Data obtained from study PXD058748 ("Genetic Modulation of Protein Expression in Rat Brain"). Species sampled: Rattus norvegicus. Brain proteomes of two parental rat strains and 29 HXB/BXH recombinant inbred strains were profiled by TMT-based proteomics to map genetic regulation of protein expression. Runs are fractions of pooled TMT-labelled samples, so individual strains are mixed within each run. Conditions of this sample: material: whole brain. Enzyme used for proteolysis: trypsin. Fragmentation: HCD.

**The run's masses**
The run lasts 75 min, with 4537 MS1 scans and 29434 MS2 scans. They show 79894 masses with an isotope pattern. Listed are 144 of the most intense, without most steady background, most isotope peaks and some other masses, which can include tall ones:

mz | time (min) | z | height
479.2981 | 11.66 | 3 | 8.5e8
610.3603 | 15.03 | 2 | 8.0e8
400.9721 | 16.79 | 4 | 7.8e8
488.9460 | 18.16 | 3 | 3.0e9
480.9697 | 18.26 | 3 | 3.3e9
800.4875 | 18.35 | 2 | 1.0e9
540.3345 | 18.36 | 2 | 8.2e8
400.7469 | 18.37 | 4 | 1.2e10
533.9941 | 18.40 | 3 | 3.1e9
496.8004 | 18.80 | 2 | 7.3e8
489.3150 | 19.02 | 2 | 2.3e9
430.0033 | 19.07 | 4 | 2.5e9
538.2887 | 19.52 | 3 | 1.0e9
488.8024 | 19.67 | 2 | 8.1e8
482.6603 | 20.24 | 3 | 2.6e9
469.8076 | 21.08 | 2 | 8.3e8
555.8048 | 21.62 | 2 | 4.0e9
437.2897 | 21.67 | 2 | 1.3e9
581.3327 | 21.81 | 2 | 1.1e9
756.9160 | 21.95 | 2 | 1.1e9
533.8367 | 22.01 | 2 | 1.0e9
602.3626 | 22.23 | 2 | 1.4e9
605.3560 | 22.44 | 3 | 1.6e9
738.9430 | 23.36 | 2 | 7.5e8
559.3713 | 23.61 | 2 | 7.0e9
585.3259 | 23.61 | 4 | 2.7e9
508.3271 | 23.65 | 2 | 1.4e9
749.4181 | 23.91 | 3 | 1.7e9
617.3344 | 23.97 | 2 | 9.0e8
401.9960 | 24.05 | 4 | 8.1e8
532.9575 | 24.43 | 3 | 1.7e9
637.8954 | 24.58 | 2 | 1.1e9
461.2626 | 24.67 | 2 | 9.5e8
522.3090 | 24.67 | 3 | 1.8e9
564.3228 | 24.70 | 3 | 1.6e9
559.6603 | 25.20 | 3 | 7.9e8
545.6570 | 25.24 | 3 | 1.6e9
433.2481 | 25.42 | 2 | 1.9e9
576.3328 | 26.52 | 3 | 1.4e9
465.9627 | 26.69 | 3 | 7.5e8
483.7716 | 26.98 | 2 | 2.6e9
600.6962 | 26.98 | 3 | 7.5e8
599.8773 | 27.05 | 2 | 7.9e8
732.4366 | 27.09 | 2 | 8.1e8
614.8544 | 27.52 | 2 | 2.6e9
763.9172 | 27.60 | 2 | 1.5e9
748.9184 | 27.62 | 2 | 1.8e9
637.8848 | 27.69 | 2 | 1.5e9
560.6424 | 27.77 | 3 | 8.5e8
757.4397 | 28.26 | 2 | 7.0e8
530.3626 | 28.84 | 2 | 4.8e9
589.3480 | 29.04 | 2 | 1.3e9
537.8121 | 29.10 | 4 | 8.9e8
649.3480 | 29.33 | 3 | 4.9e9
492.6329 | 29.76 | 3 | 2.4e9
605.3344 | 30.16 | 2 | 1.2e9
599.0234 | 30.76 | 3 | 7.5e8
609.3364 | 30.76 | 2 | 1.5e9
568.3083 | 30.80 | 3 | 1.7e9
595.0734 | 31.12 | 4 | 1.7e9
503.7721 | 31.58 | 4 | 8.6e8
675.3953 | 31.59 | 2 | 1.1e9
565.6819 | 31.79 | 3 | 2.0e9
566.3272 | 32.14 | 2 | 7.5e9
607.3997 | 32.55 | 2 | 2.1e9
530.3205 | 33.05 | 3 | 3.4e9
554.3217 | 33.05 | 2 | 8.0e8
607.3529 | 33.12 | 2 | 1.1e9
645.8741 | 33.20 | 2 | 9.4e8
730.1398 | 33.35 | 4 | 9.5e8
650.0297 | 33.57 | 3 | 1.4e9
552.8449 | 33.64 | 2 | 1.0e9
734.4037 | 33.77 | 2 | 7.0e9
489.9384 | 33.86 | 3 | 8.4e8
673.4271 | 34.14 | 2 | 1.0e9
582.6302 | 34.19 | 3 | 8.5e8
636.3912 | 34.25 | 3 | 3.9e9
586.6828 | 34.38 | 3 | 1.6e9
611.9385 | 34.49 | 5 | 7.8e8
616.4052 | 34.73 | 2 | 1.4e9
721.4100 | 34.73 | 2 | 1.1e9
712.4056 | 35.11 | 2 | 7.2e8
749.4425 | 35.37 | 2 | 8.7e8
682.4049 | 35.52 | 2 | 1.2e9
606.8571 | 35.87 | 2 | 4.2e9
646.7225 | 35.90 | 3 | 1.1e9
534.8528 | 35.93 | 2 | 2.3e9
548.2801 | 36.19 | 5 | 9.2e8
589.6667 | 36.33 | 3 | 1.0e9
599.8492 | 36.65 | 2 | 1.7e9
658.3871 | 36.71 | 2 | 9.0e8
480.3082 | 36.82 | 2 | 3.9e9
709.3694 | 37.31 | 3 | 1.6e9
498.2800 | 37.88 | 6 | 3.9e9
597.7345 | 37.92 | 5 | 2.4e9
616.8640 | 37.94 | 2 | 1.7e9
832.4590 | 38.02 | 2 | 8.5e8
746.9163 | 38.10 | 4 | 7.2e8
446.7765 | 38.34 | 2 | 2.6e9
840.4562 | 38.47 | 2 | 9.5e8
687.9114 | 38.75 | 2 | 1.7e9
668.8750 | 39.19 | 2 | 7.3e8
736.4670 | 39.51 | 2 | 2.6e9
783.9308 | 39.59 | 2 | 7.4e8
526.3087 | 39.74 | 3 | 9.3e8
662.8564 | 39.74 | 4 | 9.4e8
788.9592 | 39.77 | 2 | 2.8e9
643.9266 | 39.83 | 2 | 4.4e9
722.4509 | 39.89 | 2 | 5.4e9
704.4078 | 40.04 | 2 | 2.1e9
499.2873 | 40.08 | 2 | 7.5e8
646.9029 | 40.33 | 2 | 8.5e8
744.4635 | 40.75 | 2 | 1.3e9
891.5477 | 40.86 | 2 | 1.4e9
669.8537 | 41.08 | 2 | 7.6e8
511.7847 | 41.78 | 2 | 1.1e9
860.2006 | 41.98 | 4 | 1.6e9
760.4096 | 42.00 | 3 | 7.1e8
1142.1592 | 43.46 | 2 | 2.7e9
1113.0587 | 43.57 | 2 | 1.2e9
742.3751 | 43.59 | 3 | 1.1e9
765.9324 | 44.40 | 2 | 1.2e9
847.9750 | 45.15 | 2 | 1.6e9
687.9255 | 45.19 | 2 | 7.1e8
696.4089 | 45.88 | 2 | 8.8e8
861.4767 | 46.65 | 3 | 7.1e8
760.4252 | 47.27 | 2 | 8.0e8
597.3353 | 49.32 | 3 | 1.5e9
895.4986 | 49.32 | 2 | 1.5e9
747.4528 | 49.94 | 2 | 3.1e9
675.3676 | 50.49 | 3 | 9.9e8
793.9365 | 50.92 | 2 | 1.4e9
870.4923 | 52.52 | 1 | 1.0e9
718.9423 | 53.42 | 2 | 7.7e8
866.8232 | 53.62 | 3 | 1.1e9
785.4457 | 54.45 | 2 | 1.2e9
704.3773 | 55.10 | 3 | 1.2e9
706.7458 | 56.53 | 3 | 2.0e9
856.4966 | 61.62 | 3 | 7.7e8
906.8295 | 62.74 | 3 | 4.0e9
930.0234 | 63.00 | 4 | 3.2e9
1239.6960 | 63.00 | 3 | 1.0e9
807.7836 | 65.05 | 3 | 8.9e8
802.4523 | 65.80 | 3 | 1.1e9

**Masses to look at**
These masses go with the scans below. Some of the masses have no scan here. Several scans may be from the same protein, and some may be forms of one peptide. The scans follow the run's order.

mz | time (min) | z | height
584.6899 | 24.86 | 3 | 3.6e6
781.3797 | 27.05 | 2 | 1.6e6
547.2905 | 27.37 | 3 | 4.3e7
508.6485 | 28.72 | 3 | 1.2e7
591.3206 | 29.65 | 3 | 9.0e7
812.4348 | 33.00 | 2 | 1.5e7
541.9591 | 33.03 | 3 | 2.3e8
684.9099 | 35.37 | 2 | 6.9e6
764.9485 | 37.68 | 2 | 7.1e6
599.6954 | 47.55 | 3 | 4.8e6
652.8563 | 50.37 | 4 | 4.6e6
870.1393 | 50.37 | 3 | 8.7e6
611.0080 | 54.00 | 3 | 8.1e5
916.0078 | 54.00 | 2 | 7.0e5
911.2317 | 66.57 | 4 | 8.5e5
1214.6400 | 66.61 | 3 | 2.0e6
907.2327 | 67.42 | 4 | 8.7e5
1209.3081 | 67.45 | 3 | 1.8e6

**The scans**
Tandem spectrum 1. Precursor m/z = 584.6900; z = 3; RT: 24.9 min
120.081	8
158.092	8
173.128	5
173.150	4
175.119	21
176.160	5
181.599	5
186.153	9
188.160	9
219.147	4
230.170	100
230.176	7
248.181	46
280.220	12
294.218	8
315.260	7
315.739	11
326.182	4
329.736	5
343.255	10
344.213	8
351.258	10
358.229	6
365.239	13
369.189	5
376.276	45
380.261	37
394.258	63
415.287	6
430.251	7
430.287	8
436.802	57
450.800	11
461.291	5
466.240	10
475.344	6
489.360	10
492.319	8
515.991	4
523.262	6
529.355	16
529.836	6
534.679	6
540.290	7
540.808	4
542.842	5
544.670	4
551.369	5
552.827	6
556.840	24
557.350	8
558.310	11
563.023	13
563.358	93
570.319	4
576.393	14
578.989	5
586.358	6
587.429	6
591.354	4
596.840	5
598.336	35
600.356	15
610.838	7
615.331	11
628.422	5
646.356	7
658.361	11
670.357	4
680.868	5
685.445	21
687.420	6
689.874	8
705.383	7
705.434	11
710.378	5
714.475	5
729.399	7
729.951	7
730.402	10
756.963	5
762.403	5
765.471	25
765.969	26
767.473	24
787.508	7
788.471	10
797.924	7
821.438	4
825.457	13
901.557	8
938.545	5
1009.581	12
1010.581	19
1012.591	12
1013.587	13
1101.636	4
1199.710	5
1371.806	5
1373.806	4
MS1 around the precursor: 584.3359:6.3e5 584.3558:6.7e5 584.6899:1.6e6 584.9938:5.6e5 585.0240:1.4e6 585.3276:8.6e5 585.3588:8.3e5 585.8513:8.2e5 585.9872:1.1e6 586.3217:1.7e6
Matched peaks: 230.170 [whole tag], 294.218 [b1 2+], 329.736 [b2 2+], 344.213 [y4-H2O 2+], 376.276 [y1], 394.258 [b3 2+], 450.800 [b4 2+], 489.360 [y2], 563.358 [precursor-CH4SO 3+], 576.393 [y3], 587.429 [b1], 687.420 [y4-H2O], 705.434 [y4], 787.508 [b3], 788.471 [y5-CH4SO], 901.557 [y6-CH4SO], 1101.636 [y8-CH4SO], 1199.710 [b7-CH4SO]
Likeliest peptide: (+229.16)-K(+229.16)AEIM(+15.99)ESIK(+229.16), near certain, 99%
Source protein: Structural maintenance of chromosomes protein 1A (Smc1a, Q9Z1M9)

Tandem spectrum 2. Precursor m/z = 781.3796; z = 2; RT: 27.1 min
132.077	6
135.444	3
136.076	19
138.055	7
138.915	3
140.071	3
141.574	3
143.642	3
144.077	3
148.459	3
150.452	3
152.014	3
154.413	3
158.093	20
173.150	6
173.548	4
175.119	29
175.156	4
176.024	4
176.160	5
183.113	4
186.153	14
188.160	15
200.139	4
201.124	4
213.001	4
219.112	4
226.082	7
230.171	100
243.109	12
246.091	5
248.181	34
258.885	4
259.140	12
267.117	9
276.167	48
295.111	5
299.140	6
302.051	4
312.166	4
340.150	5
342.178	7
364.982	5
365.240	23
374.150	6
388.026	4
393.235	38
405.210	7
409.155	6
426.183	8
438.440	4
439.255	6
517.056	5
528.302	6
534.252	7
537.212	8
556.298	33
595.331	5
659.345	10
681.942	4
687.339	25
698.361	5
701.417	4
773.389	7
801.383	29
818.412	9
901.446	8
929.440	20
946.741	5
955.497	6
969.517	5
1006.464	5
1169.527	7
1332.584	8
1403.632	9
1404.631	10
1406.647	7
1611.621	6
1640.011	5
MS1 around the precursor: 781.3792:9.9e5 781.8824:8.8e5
Matched peaks: 136.076 [imm. Y], 158.093 [y1-NH3], 175.119 [y1], 230.171 [whole tag], 243.109 [int. NQ], 246.091 [int. MN], 259.140 [y2-NH3], 267.117 [int. YM-CO], 276.167 [y2], 295.111 [int. YM], 342.178 [int. NQV], 365.240 [a1], 374.150 [int. MNQ], 393.235 [b1], 405.210 [y3], 409.155 [int. YMN], 528.302 [a2], 534.252 [y4], 537.212 [int. YMNQ], 556.298 [b2], 659.345 [a3], 687.339 [b3], 773.389 [a4], 801.383 [b4], 901.446 [a5], 929.440 [b5], 1006.464 [y8], 1169.527 [y9]
Likeliest peptide: (+229.16)-YYMNQVEETR, near certain, 99%
Source protein: Thimet oligopeptidase (Thop1, P24155)

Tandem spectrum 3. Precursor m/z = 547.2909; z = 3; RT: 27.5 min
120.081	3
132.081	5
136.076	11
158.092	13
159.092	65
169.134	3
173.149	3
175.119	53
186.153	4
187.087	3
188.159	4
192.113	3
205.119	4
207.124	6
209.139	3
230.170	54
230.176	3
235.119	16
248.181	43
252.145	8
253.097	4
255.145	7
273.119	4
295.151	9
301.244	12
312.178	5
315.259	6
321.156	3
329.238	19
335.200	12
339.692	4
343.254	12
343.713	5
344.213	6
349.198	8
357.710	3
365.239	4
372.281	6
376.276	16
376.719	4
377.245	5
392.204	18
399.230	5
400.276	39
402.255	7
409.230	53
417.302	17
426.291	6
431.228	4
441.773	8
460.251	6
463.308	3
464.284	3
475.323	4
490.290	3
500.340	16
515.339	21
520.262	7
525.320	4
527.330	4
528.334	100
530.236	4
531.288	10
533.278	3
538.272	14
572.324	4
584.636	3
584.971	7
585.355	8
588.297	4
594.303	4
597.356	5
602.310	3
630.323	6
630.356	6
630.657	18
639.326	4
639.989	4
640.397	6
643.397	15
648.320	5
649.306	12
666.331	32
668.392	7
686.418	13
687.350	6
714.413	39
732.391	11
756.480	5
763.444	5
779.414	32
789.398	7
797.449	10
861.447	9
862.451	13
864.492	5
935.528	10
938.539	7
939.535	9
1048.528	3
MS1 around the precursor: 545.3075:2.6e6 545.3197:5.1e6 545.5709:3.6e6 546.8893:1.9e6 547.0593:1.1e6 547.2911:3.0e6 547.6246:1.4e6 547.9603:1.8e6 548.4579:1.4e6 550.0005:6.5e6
Matched peaks: 158.092 [y1-NH3], 159.092 [imm. W], 175.119 [y1], 205.119 [y3 2+], 207.124 [int. PH-CO], 230.170 [whole tag], 235.119 [int. PH], 295.151 [y2-NH3], 301.244 [a1], 312.178 [y2], 329.238 [b1], 372.281 [a2], 392.204 [y3-NH3], 400.276 [b2], 409.230 [y3], 500.340 [a3], 520.262 [y4-H2O], 528.334 [b3], 538.272 [y4], 648.320 [y5-H2O], 649.306 [y5-NH3], 666.331 [y5], 686.418 [a4], 714.413 [b4], 779.414 [y6], 797.449 [b5-CH4SO], 861.447 [b5], 862.451 [y7-CH4SO], 1048.528 [y8-CH4SO]
Likeliest peptide: (+229.16)-VAQWM(+15.99)IQEPHR, near certain, 99%
Source protein: Adenosine kinase (Adk, A0A0G2K6X9)

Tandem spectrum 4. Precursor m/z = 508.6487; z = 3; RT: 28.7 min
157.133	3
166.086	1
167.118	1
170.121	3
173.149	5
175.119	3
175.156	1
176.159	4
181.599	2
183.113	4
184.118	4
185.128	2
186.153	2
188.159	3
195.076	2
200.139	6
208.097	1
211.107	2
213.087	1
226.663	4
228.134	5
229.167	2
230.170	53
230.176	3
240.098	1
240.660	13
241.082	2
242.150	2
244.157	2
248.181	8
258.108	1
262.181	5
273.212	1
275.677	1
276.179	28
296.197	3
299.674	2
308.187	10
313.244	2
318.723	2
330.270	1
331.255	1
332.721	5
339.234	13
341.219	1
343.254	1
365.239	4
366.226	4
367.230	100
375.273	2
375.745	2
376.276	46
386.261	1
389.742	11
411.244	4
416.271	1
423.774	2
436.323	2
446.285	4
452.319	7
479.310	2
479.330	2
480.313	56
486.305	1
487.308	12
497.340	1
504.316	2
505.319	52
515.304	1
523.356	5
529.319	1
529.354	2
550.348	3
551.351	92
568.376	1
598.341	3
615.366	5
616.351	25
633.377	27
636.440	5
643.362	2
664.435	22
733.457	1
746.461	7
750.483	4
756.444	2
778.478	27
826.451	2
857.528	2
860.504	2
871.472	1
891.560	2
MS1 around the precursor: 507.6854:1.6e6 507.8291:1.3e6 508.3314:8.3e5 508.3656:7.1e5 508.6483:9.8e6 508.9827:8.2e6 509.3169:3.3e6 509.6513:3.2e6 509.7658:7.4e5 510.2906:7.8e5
Matched peaks: 157.133 [int. LA-CO], 184.118 [b1 2+], 185.128 [int. LA], 200.139 [int. LN-CO], 228.134 [int. LN], 230.170 [whole tag], 240.098 [int. QE-H2O], 240.660 [b2 2+], 242.150 [int. LQ], 244.157 [y2-H2O 2+], 258.108 [int. QE], 276.179 [b3 2+], 308.187 [y3-H2O 2+], 332.721 [b4 2+], 339.234 [a1], 341.219 [int. LNL], 367.230 [b1], 376.276 [y1], 389.742 [b5 2+], 446.285 [b6 2+], 452.319 [a2], 480.313 [b2], 487.308 [y2-H2O], 505.319 [y2], 523.356 [a3], 551.351 [b3], 615.366 [y3-H2O], 616.351 [y3-NH3], 633.377 [y3], 636.440 [a4], 664.435 [b4], 746.461 [y4], 750.483 [a5], 778.478 [b5], 860.504 [y5], 891.560 [b6]
Likeliest peptide: (+229.16)-HLALNLQEK(+229.16), near certain, 99%
Source protein: Structural maintenance of chromosomes protein 1A (Smc1a, Q9Z1M9)

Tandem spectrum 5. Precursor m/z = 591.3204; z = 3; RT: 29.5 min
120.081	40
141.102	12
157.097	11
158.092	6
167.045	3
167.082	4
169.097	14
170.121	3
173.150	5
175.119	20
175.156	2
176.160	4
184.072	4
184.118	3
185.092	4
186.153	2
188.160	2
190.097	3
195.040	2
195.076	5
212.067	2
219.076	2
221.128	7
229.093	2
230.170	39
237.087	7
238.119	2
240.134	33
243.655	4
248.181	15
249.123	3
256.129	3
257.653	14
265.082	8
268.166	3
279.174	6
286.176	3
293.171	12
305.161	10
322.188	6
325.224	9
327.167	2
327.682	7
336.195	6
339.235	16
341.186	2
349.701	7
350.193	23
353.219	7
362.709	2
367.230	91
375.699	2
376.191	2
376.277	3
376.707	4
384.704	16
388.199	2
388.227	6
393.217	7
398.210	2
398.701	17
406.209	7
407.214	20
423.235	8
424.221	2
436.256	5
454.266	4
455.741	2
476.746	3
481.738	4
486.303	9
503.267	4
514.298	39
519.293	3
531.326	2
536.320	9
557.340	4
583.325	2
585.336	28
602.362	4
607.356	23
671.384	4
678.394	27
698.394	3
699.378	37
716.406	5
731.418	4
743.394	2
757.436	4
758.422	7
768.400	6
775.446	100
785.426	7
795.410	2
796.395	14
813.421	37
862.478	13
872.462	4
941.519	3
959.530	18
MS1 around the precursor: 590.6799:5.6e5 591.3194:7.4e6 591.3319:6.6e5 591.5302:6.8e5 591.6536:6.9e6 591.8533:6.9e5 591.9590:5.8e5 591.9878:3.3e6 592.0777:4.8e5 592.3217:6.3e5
Matched peaks: 120.081 [imm. F], 141.102 [int. PA-CO], 157.097 [int. PS-CO], 158.092 [y1-NH3], 167.082 [int. PS-H2O], 169.097 [int. PA], 175.119 [y1], 184.118 [b1 2+], 185.092 [int. PS], 221.128 [int. TF-CO], 229.093 [int. NN], 230.170 [whole tag], 238.119 [int. SPA-H2O], 240.134 [int. PAA], 249.123 [int. TF], 256.129 [int. SPA], 257.653 [b2 2+], 268.166 [int. ALT-H2O], 286.176 [int. ALT], 293.171 [b3 2+], 305.161 [y2-NH3], 322.188 [y2], 327.167 [int. SPAA], 339.235 [a1], 341.186 [b4-H2O 2+], 350.193 [b4 2+], 353.219 [int. PAAL], 367.230 [b1], 388.227 [y7 2+], 398.210 [b5-H2O 2+], 398.701 [b5-NH3 2+], 406.209 [y3-NH3], 407.214 [b5 2+], 423.235 [y3], 424.221 [int. PSPAA], 454.266 [int. PAALT], 455.741 [b6 2+], 486.303 [a2], 514.298 [b2], 519.293 [y4-NH3], 536.320 [y4], 557.340 [a3], 585.336 [b3], 607.356 [y5], 671.384 [a4], 678.394 [y6], 699.378 [b4], 757.436 [y7-H2O], 758.422 [y7-NH3], 775.446 [y7], 785.426 [a5], 795.410 [b5-H2O], 796.395 [b5-NH3], 813.421 [b5], 862.478 [y8], 941.519 [y9-H2O], 959.530 [y9]
Likeliest peptide: (+229.16)-HFANNPSPAALTFR, near certain, 99%
Source protein: SH3-containing GRB2-like protein 3-interacting protein 1 (Sgip1, P0DJJ3)

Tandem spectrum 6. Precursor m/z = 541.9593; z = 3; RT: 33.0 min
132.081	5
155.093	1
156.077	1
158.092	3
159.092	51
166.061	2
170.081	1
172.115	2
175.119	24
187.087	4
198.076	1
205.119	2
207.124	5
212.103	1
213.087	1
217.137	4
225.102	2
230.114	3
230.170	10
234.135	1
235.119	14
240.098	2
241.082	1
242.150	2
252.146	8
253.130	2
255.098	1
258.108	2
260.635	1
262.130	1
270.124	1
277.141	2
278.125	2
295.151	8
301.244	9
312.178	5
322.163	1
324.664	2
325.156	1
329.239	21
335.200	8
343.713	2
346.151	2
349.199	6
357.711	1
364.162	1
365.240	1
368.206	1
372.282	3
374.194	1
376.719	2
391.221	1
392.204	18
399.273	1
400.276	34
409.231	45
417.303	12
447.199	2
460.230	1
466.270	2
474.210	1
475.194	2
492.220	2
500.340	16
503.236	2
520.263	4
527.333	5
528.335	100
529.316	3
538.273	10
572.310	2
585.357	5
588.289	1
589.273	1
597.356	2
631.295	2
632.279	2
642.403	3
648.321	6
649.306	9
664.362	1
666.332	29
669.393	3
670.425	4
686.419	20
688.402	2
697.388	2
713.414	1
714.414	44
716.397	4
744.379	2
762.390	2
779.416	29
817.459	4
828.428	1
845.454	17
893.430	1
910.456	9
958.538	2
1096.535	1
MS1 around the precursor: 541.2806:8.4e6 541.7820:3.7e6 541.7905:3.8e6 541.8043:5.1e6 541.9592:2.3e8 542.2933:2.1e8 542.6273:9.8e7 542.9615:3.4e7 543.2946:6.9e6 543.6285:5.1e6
Compared with scan 3, the neutral mass is about 15.99 Da lighter. Shared peaks include scan 3's b4, y1, y2, y3, y3 2+, y4, y5 and y6. Moved by the same mass: that scan's b5 to 845.454.
Matched peaks: 158.092 [y1-NH3], 159.092 [imm. W], 175.119 [y1], 205.119 [y3 2+], 207.124 [int. PH-CO], 230.114 [int. QE-CO], 230.170 [whole tag], 235.119 [int. PH], 240.098 [int. QE-H2O], 242.150 [int. IQ], 258.108 [int. QE], 260.635 [y4-H2O 2+], 295.151 [y2-NH3], 301.244 [a1], 312.178 [y2], 324.664 [y5-H2O 2+], 325.156 [y5-NH3 2+], 329.239 [b1], 346.151 [int. EPH-H2O], 364.162 [int. EPH], 372.282 [a2], 391.221 [y3-H2O], 392.204 [y3-NH3], 400.276 [b2], 409.231 [y3], 492.220 [int. QEPH], 500.340 [a3], 520.263 [y4-H2O], 528.335 [b3], 538.273 [y4], 648.321 [y10 2+], 649.306 [y5-NH3], 666.332 [y5], 686.419 [a4], 697.388 [b4-NH3], 714.414 [b4], 762.390 [y6-NH3], 779.416 [y6], 817.459 [a5], 828.428 [b5-NH3], 845.454 [b5], 893.430 [y7-NH3], 910.456 [y7], 958.538 [b6], 1096.535 [y8]
Likeliest peptide: (+229.16)-VAQWMIQEPHR, near certain, 99%
Source protein: Adenosine kinase (Adk, A0A0G2K6X9)

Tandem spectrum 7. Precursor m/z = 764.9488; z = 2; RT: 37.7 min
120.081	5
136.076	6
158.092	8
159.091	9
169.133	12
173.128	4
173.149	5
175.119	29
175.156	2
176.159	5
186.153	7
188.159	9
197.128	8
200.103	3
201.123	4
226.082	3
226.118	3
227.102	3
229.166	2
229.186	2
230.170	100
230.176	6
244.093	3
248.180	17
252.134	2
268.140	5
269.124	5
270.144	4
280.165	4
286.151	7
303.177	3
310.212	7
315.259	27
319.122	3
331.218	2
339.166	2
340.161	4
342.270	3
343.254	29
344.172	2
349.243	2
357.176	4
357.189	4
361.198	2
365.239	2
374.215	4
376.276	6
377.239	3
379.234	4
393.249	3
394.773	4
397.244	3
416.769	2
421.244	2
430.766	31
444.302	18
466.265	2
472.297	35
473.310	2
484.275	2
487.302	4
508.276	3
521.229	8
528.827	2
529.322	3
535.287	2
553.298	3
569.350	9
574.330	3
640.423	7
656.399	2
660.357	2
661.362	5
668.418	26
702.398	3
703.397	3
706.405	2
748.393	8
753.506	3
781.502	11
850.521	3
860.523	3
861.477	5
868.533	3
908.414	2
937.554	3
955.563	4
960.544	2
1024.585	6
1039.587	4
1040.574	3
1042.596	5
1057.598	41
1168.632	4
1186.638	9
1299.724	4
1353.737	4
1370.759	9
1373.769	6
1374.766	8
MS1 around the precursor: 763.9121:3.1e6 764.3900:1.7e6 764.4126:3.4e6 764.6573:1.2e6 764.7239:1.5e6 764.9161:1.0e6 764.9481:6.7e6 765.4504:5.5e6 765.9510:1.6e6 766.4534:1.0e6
Matched peaks: 158.092 [y1-NH3], 169.133 [int. PV-CO], 173.128 [int. LS-CO], 175.119 [y1], 197.128 [int. PV], 200.103 [int. AQ], 201.123 [int. LS], 227.102 [int. EP], 230.170 [whole tag], 286.151 [y2-NH3], 303.177 [y2], 310.212 [int. PVL], 315.259 [a1], 343.254 [b1], 357.189 [y3-NH3], 374.215 [y3], 397.244 [int. PVLS], 444.302 [a2], 472.297 [b2], 484.275 [int. PVLSS], 487.302 [y4], 569.350 [b3], 574.330 [y5], 640.423 [a4], 661.362 [y6], 668.418 [b4], 748.393 [y7], 753.506 [a5], 781.502 [b5], 850.521 [b6-H2O], 861.477 [y8], 868.533 [b6], 937.554 [b7-H2O], 955.563 [b7], 960.544 [y9], 1024.585 [b8-H2O], 1039.587 [y10-H2O], 1040.574 [y10-NH3], 1042.596 [b8], 1057.598 [y10], 1168.632 [y11-H2O], 1186.638 [y11]
Likeliest peptide: (+229.16)-LEPVLSSSLAQR, near certain, 99%
Source protein: Ribosomal protein S6 kinase (Rps6ka2, A0A8I6AWJ2)

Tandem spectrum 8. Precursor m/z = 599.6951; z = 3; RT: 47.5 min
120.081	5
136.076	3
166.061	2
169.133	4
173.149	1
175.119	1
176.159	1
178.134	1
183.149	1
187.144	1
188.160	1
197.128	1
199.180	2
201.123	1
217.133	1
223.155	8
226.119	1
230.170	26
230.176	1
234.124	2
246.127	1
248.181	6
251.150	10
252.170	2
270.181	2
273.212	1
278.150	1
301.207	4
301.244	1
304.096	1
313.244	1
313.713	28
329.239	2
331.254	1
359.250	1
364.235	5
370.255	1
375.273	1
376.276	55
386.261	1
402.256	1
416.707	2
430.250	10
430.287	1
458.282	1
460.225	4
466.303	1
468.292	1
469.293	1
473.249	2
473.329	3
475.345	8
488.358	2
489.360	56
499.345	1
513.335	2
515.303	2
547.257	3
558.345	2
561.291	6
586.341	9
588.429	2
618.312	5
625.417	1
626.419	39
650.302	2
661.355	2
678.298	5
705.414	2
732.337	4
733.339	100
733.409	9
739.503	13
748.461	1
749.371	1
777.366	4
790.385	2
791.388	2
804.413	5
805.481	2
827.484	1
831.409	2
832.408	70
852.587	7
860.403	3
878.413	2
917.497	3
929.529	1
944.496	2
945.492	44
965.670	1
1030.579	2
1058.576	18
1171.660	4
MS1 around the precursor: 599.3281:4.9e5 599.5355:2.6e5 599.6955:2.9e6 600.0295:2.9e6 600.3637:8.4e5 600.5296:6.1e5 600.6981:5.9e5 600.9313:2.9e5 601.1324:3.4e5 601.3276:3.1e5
Matched peaks: 223.155 [int. IH-CO], 230.170 [whole tag], 251.150 [int. IH], 273.212 [a1], 301.207 [b1], 304.096 [int. MGD], 313.713 [y3 2+], 359.250 [y1-NH3], 364.235 [int. LIH], 370.255 [y4 2+], 376.276 [y1], 402.256 [a2], 430.250 [b2], 489.360 [y2], 561.291 [b3], 618.312 [b4], 626.419 [y3], 733.339 [b5], 739.503 [y4], 804.413 [a6], 832.408 [b6], 852.587 [y5], 917.497 [a7], 945.492 [b7], 965.670 [y6], 1030.579 [a8], 1058.576 [b8], 1171.660 [b9]
Likeliest peptide: (+229.16)-AEMGDVILIHLK(+229.16), near certain, 99%
Source protein: Hephaestin (Heph, Q920H8)

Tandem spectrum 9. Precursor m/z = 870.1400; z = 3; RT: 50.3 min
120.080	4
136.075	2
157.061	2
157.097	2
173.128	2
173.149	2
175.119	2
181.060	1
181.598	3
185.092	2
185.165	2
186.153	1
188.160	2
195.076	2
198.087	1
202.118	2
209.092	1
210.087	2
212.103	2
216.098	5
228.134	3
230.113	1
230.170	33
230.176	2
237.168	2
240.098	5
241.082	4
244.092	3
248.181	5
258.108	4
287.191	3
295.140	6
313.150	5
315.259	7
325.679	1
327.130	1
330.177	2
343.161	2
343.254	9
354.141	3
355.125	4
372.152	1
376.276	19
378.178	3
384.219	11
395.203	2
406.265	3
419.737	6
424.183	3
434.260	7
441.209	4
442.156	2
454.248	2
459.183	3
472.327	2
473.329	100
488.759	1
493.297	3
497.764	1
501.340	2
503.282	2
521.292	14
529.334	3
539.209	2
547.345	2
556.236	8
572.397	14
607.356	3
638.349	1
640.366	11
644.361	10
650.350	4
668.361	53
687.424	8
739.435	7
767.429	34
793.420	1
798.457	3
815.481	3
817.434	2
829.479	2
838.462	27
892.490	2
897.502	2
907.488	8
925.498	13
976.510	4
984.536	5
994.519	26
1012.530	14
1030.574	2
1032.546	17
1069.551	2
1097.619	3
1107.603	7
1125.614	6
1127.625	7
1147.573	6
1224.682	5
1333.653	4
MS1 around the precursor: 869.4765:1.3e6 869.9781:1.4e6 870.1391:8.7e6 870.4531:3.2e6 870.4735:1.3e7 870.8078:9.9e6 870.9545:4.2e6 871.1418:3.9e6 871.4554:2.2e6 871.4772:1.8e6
Matched peaks: 120.080 [imm. F], 157.097 [int. PS-CO], 185.092 [int. PS], 198.087 [int. SQ-H2O], 216.098 [int. SQ], 228.134 [int. VQ], 230.113 [int. QE-CO], 230.170 [whole tag], 237.168 [y2 2+], 240.098 [int. QE-H2O], 244.092 [int. QD], 258.108 [int. QE], 287.191 [b1], 295.140 [int. PSQ-H2O], 313.150 [int. PSQ], 343.161 [int. QDV], 372.152 [int. QQD], 376.276 [y1], 406.265 [a2], 434.260 [b2], 441.209 [int. PSQQ], 459.183 [int. SQQD], 473.329 [y2], 493.297 [a3], 503.282 [b3-H2O], 521.292 [b3], 556.236 [int. PSQQD], 572.397 [y3], 640.366 [a4], 650.350 [b4-H2O], 668.361 [b4], 687.424 [y4], 739.435 [a5], 767.429 [b5], 798.457 [y5-NH3], 815.481 [y5], 838.462 [b6], 897.502 [a7], 907.488 [b7-H2O], 925.498 [b7], 984.536 [a8], 994.519 [b8-H2O], 1012.530 [b8], 1030.574 [y7], 1097.619 [a9], 1107.603 [b9-H2O], 1125.614 [b9], 1127.625 [y8], 1224.682 [b10]
Likeliest peptide: (+229.16)-GFSFVASSLVQEPSQQDVPK(+229.16), near certain, 99%
Source protein: Ribosomal protein S6 kinase (Rps6ka2, A0A8I6AWJ2)

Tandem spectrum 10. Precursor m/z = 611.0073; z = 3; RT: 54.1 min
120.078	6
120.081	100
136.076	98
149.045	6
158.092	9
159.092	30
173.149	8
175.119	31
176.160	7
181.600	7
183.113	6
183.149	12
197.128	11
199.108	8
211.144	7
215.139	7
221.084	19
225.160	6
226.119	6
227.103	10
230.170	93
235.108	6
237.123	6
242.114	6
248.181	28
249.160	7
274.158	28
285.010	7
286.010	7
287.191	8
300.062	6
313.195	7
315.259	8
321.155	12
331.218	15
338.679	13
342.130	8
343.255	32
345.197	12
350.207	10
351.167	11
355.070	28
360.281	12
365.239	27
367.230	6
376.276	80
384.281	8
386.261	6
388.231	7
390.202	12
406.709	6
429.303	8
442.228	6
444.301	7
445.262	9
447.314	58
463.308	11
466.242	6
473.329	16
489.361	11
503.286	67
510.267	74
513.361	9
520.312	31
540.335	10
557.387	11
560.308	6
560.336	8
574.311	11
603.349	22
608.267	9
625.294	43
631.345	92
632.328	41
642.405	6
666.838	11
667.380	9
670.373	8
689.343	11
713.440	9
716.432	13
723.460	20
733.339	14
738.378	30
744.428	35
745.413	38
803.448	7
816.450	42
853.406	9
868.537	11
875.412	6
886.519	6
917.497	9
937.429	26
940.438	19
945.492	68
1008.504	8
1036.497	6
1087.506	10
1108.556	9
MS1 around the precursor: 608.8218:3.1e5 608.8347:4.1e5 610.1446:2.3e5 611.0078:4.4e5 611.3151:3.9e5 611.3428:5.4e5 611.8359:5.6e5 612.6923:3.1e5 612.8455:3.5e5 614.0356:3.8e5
Matched peaks: 136.076 [imm. Y], 230.170 [whole tag], 376.276 [y1], 390.202 [b1], 429.303 [y2-H2O], 447.314 [y2], 503.286 [b2], 632.328 [b3], 723.460 [y4], 745.413 [b4], 816.450 [b5], 886.519 [y5], 917.497 [a6], 945.492 [b6], 1108.556 [b7]
Likeliest peptide: (+229.16)-C(+57.02)LELAEYLYAK(+229.16), near certain, 99%
Source protein: Glutamate decarboxylase 1 (Gad1, P18088)

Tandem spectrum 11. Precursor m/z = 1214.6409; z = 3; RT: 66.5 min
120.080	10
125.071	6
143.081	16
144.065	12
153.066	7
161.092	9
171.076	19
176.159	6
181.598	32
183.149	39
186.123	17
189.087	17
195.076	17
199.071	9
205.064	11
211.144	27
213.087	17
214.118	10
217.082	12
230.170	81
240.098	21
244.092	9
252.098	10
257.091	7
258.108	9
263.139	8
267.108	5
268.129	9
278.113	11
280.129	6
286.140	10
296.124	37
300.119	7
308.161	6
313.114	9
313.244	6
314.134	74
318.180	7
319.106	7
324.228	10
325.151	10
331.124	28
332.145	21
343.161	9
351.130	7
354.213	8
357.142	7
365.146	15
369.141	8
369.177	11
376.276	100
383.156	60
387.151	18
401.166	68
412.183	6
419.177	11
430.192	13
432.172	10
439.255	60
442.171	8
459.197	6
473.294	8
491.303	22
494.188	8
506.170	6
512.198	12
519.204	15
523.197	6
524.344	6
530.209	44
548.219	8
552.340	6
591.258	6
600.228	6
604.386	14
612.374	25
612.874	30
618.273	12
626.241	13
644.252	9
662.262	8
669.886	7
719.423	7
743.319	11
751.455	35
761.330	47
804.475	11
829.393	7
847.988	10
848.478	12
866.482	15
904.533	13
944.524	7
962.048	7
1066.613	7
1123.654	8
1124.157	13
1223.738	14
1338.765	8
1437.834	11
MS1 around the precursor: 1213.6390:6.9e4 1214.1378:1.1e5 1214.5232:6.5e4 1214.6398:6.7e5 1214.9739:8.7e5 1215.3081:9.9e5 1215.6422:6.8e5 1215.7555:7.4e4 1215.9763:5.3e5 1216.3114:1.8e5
Matched peaks: 120.080 [imm. F], 144.065 [b1], 161.092 [int. ST-CO], 171.076 [int. ST-H2O], 183.149 [int. PL-CO], 186.123 [int. NV-CO], 189.087 [int. ST], 199.071 [int. SE-H2O], 205.064 [int. GM(+15.99)], 211.144 [int. PL], 213.087 [b2-H2O], 214.118 [int. NV], 217.082 [int. SE], 230.170 [whole tag], 244.092 [int. EN], 313.114 [int. SEN-H2O], 314.134 [b3-H2O], 318.180 [int. LFG], 319.106 [int. M(+15.99)GN], 324.228 [int. PLL], 325.151 [int. ENV-H2O], 331.124 [int. SEN], 332.145 [b3], 343.161 [int. ENV], 376.276 [y1], 401.166 [b4-H2O], 419.177 [b4], 430.192 [int. SENV], 432.172 [int. TSEN], 439.255 [int. PLLD], 473.294 [y2-H2O], 491.303 [y2], 530.209 [b5-H2O], 548.219 [b5], 552.340 [int. PLLDI], 604.386 [y3], 612.374 [y6 2+], 612.874 [y6 2+ isotope], 644.252 [b6-H2O], 662.262 [b6], 669.886 [y7 2+], 719.423 [y8 2+], 743.319 [b7-H2O], 751.455 [y4], 761.330 [b7], 804.475 [y10 2+], 847.988 [y11 2+], 848.478 [y5-H2O], 866.482 [y5], 904.533 [y12 2+], 962.048 [y13 2+], 1066.613 [y15-NH3 2+], 1123.654 [y16 2+], 1124.157 [y16 2+ isotope], 1223.738 [y6], 1338.765 [y7], 1437.834 [y8]
Likeliest peptide: (+42.01)-TSTSENVLFGM(+15.99)GNPLLDISAVVDK(+229.16)DFLDK(+229.16), near certain, 99%
Source protein: Adenosine kinase (Adk, A0A0G2K6X9)

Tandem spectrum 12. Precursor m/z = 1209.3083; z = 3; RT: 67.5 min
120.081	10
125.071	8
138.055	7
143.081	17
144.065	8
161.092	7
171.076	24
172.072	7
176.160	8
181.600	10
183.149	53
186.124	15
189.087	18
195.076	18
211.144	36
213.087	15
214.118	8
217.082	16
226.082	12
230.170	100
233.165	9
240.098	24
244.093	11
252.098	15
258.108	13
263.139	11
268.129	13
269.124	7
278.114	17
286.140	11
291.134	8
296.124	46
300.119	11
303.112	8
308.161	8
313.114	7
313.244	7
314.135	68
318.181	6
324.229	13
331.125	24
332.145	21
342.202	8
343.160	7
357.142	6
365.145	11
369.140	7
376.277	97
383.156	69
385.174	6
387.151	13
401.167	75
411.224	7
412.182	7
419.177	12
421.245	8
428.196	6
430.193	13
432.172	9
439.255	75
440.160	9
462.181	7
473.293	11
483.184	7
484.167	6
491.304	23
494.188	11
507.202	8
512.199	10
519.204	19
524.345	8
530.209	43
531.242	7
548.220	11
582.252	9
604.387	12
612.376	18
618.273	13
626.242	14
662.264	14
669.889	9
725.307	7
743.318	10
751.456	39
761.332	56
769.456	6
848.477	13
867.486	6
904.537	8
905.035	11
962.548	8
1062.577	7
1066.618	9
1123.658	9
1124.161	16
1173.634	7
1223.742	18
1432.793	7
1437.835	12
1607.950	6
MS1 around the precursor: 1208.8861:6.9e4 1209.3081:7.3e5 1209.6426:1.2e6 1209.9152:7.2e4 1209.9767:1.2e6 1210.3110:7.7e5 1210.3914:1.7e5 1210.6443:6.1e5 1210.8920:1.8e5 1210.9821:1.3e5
Relative to scan 11, this peptide measures about 16.00 Da lighter. Shared peaks include scan 11's y3, y4, y6, y6 2+, y7 2+, y8, y12 2+ and y16 2+.
Matched peaks: 120.081 [imm. F], 144.065 [b1], 213.087 [b2-H2O], 230.170 [whole tag], 269.124 [int. GNP], 303.112 [int. MGN], 313.114 [int. SEN-H2O], 314.135 [b3-H2O], 318.181 [int. LFG], 324.229 [int. PLL], 331.125 [int. SEN], 332.145 [b3], 342.202 [int. LLD], 343.160 [int. ENV], 376.277 [y1], 401.167 [b4-H2O], 419.177 [b4], 430.193 [int. SENV], 432.172 [int. TSEN], 439.255 [int. PLLD], 473.293 [y2-H2O], 491.304 [y2], 530.209 [b5-H2O], 548.220 [b5], 604.387 [y3], 612.376 [y6 2+], 662.264 [b6], 669.889 [y7 2+], 743.318 [b7-H2O], 751.456 [y4], 761.332 [b7], 848.477 [y5-H2O], 904.537 [y12 2+], 905.035 [y12 2+ isotope], 1066.618 [y15-NH3 2+], 1123.658 [y16 2+], 1124.161 [y16 2+ isotope], 1223.742 [y6], 1437.835 [y8], 1607.950 [y10]
Likeliest peptide: (+42.01)-TSTSENVLFGMGNPLLDISAVVDK(+229.16)DFLDK(+229.16), near certain, 99%
Source protein: Adenosine kinase (Adk, A0A0G2K6X9)

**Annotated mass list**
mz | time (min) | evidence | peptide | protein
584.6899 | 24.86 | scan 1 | (+229.16)-K(+229.16)AEIM(+15.99)ESIK(+229.16) | Smc1a
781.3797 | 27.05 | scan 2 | (+229.16)-YYMNQVEETR | Thop1
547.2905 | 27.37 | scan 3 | (+229.16)-VAQWM(+15.99)IQEPHR | Adk
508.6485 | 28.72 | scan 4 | (+229.16)-HLALNLQEK(+229.16) | Smc1a
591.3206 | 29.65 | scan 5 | (+229.16)-HFANNPSPAALTFR | Sgip1
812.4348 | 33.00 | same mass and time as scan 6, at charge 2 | (+229.16)-VAQWMIQEPHR | Adk
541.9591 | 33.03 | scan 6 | (+229.16)-VAQWMIQEPHR | Adk
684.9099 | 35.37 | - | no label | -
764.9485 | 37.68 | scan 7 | (+229.16)-LEPVLSSSLAQR | Rps6ka2
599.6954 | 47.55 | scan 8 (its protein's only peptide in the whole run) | (+229.16)-AEMGDVILIHLK(+229.16) | Heph (rests on one peptide)
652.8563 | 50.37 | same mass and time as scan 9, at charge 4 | (+229.16)-GFSFVASSLVQEPSQQDVPK(+229.16) | Rps6ka2
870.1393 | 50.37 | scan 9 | (+229.16)-GFSFVASSLVQEPSQQDVPK(+229.16) | Rps6ka2
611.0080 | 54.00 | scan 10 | (+229.16)-C(+57.02)LELAEYLYAK(+229.16) | Gad1
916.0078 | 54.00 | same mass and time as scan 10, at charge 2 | (+229.16)-C(+57.02)LELAEYLYAK(+229.16) | Gad1
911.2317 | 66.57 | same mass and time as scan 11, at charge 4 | (+42.01)-TSTSENVLFGM(+15.99)GNPLLDISAVVDK(+229.16)DFLDK(+229.16) | Adk
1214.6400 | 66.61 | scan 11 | (+42.01)-TSTSENVLFGM(+15.99)GNPLLDISAVVDK(+229.16)DFLDK(+229.16) | Adk
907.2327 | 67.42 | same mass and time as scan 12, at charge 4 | (+42.01)-TSTSENVLFGMGNPLLDISAVVDK(+229.16)DFLDK(+229.16) | Adk
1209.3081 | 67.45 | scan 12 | (+42.01)-TSTSENVLFGMGNPLLDISAVVDK(+229.16)DFLDK(+229.16) | Adk

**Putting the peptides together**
- Scans 1 and 4: 2 peptides of Structural maintenance of chromosomes protein 1A (Smc1a, Q9Z1M9). These scans cover residues 500-508 and 726-734 of its 1233 residues.
- Scans 3, 6, 11 and 12: 2 peptides of Adenosine kinase (Adk, A0A0G2K6X9). These scans cover residues 60-88 and 130-140 of its 403 residues.
- Scans 7 and 9: 2 peptides of Ribosomal protein S6 kinase (Rps6ka2, A0A8I6AWJ2). These scans cover residues 404-423 and 740-751 of its 762 residues.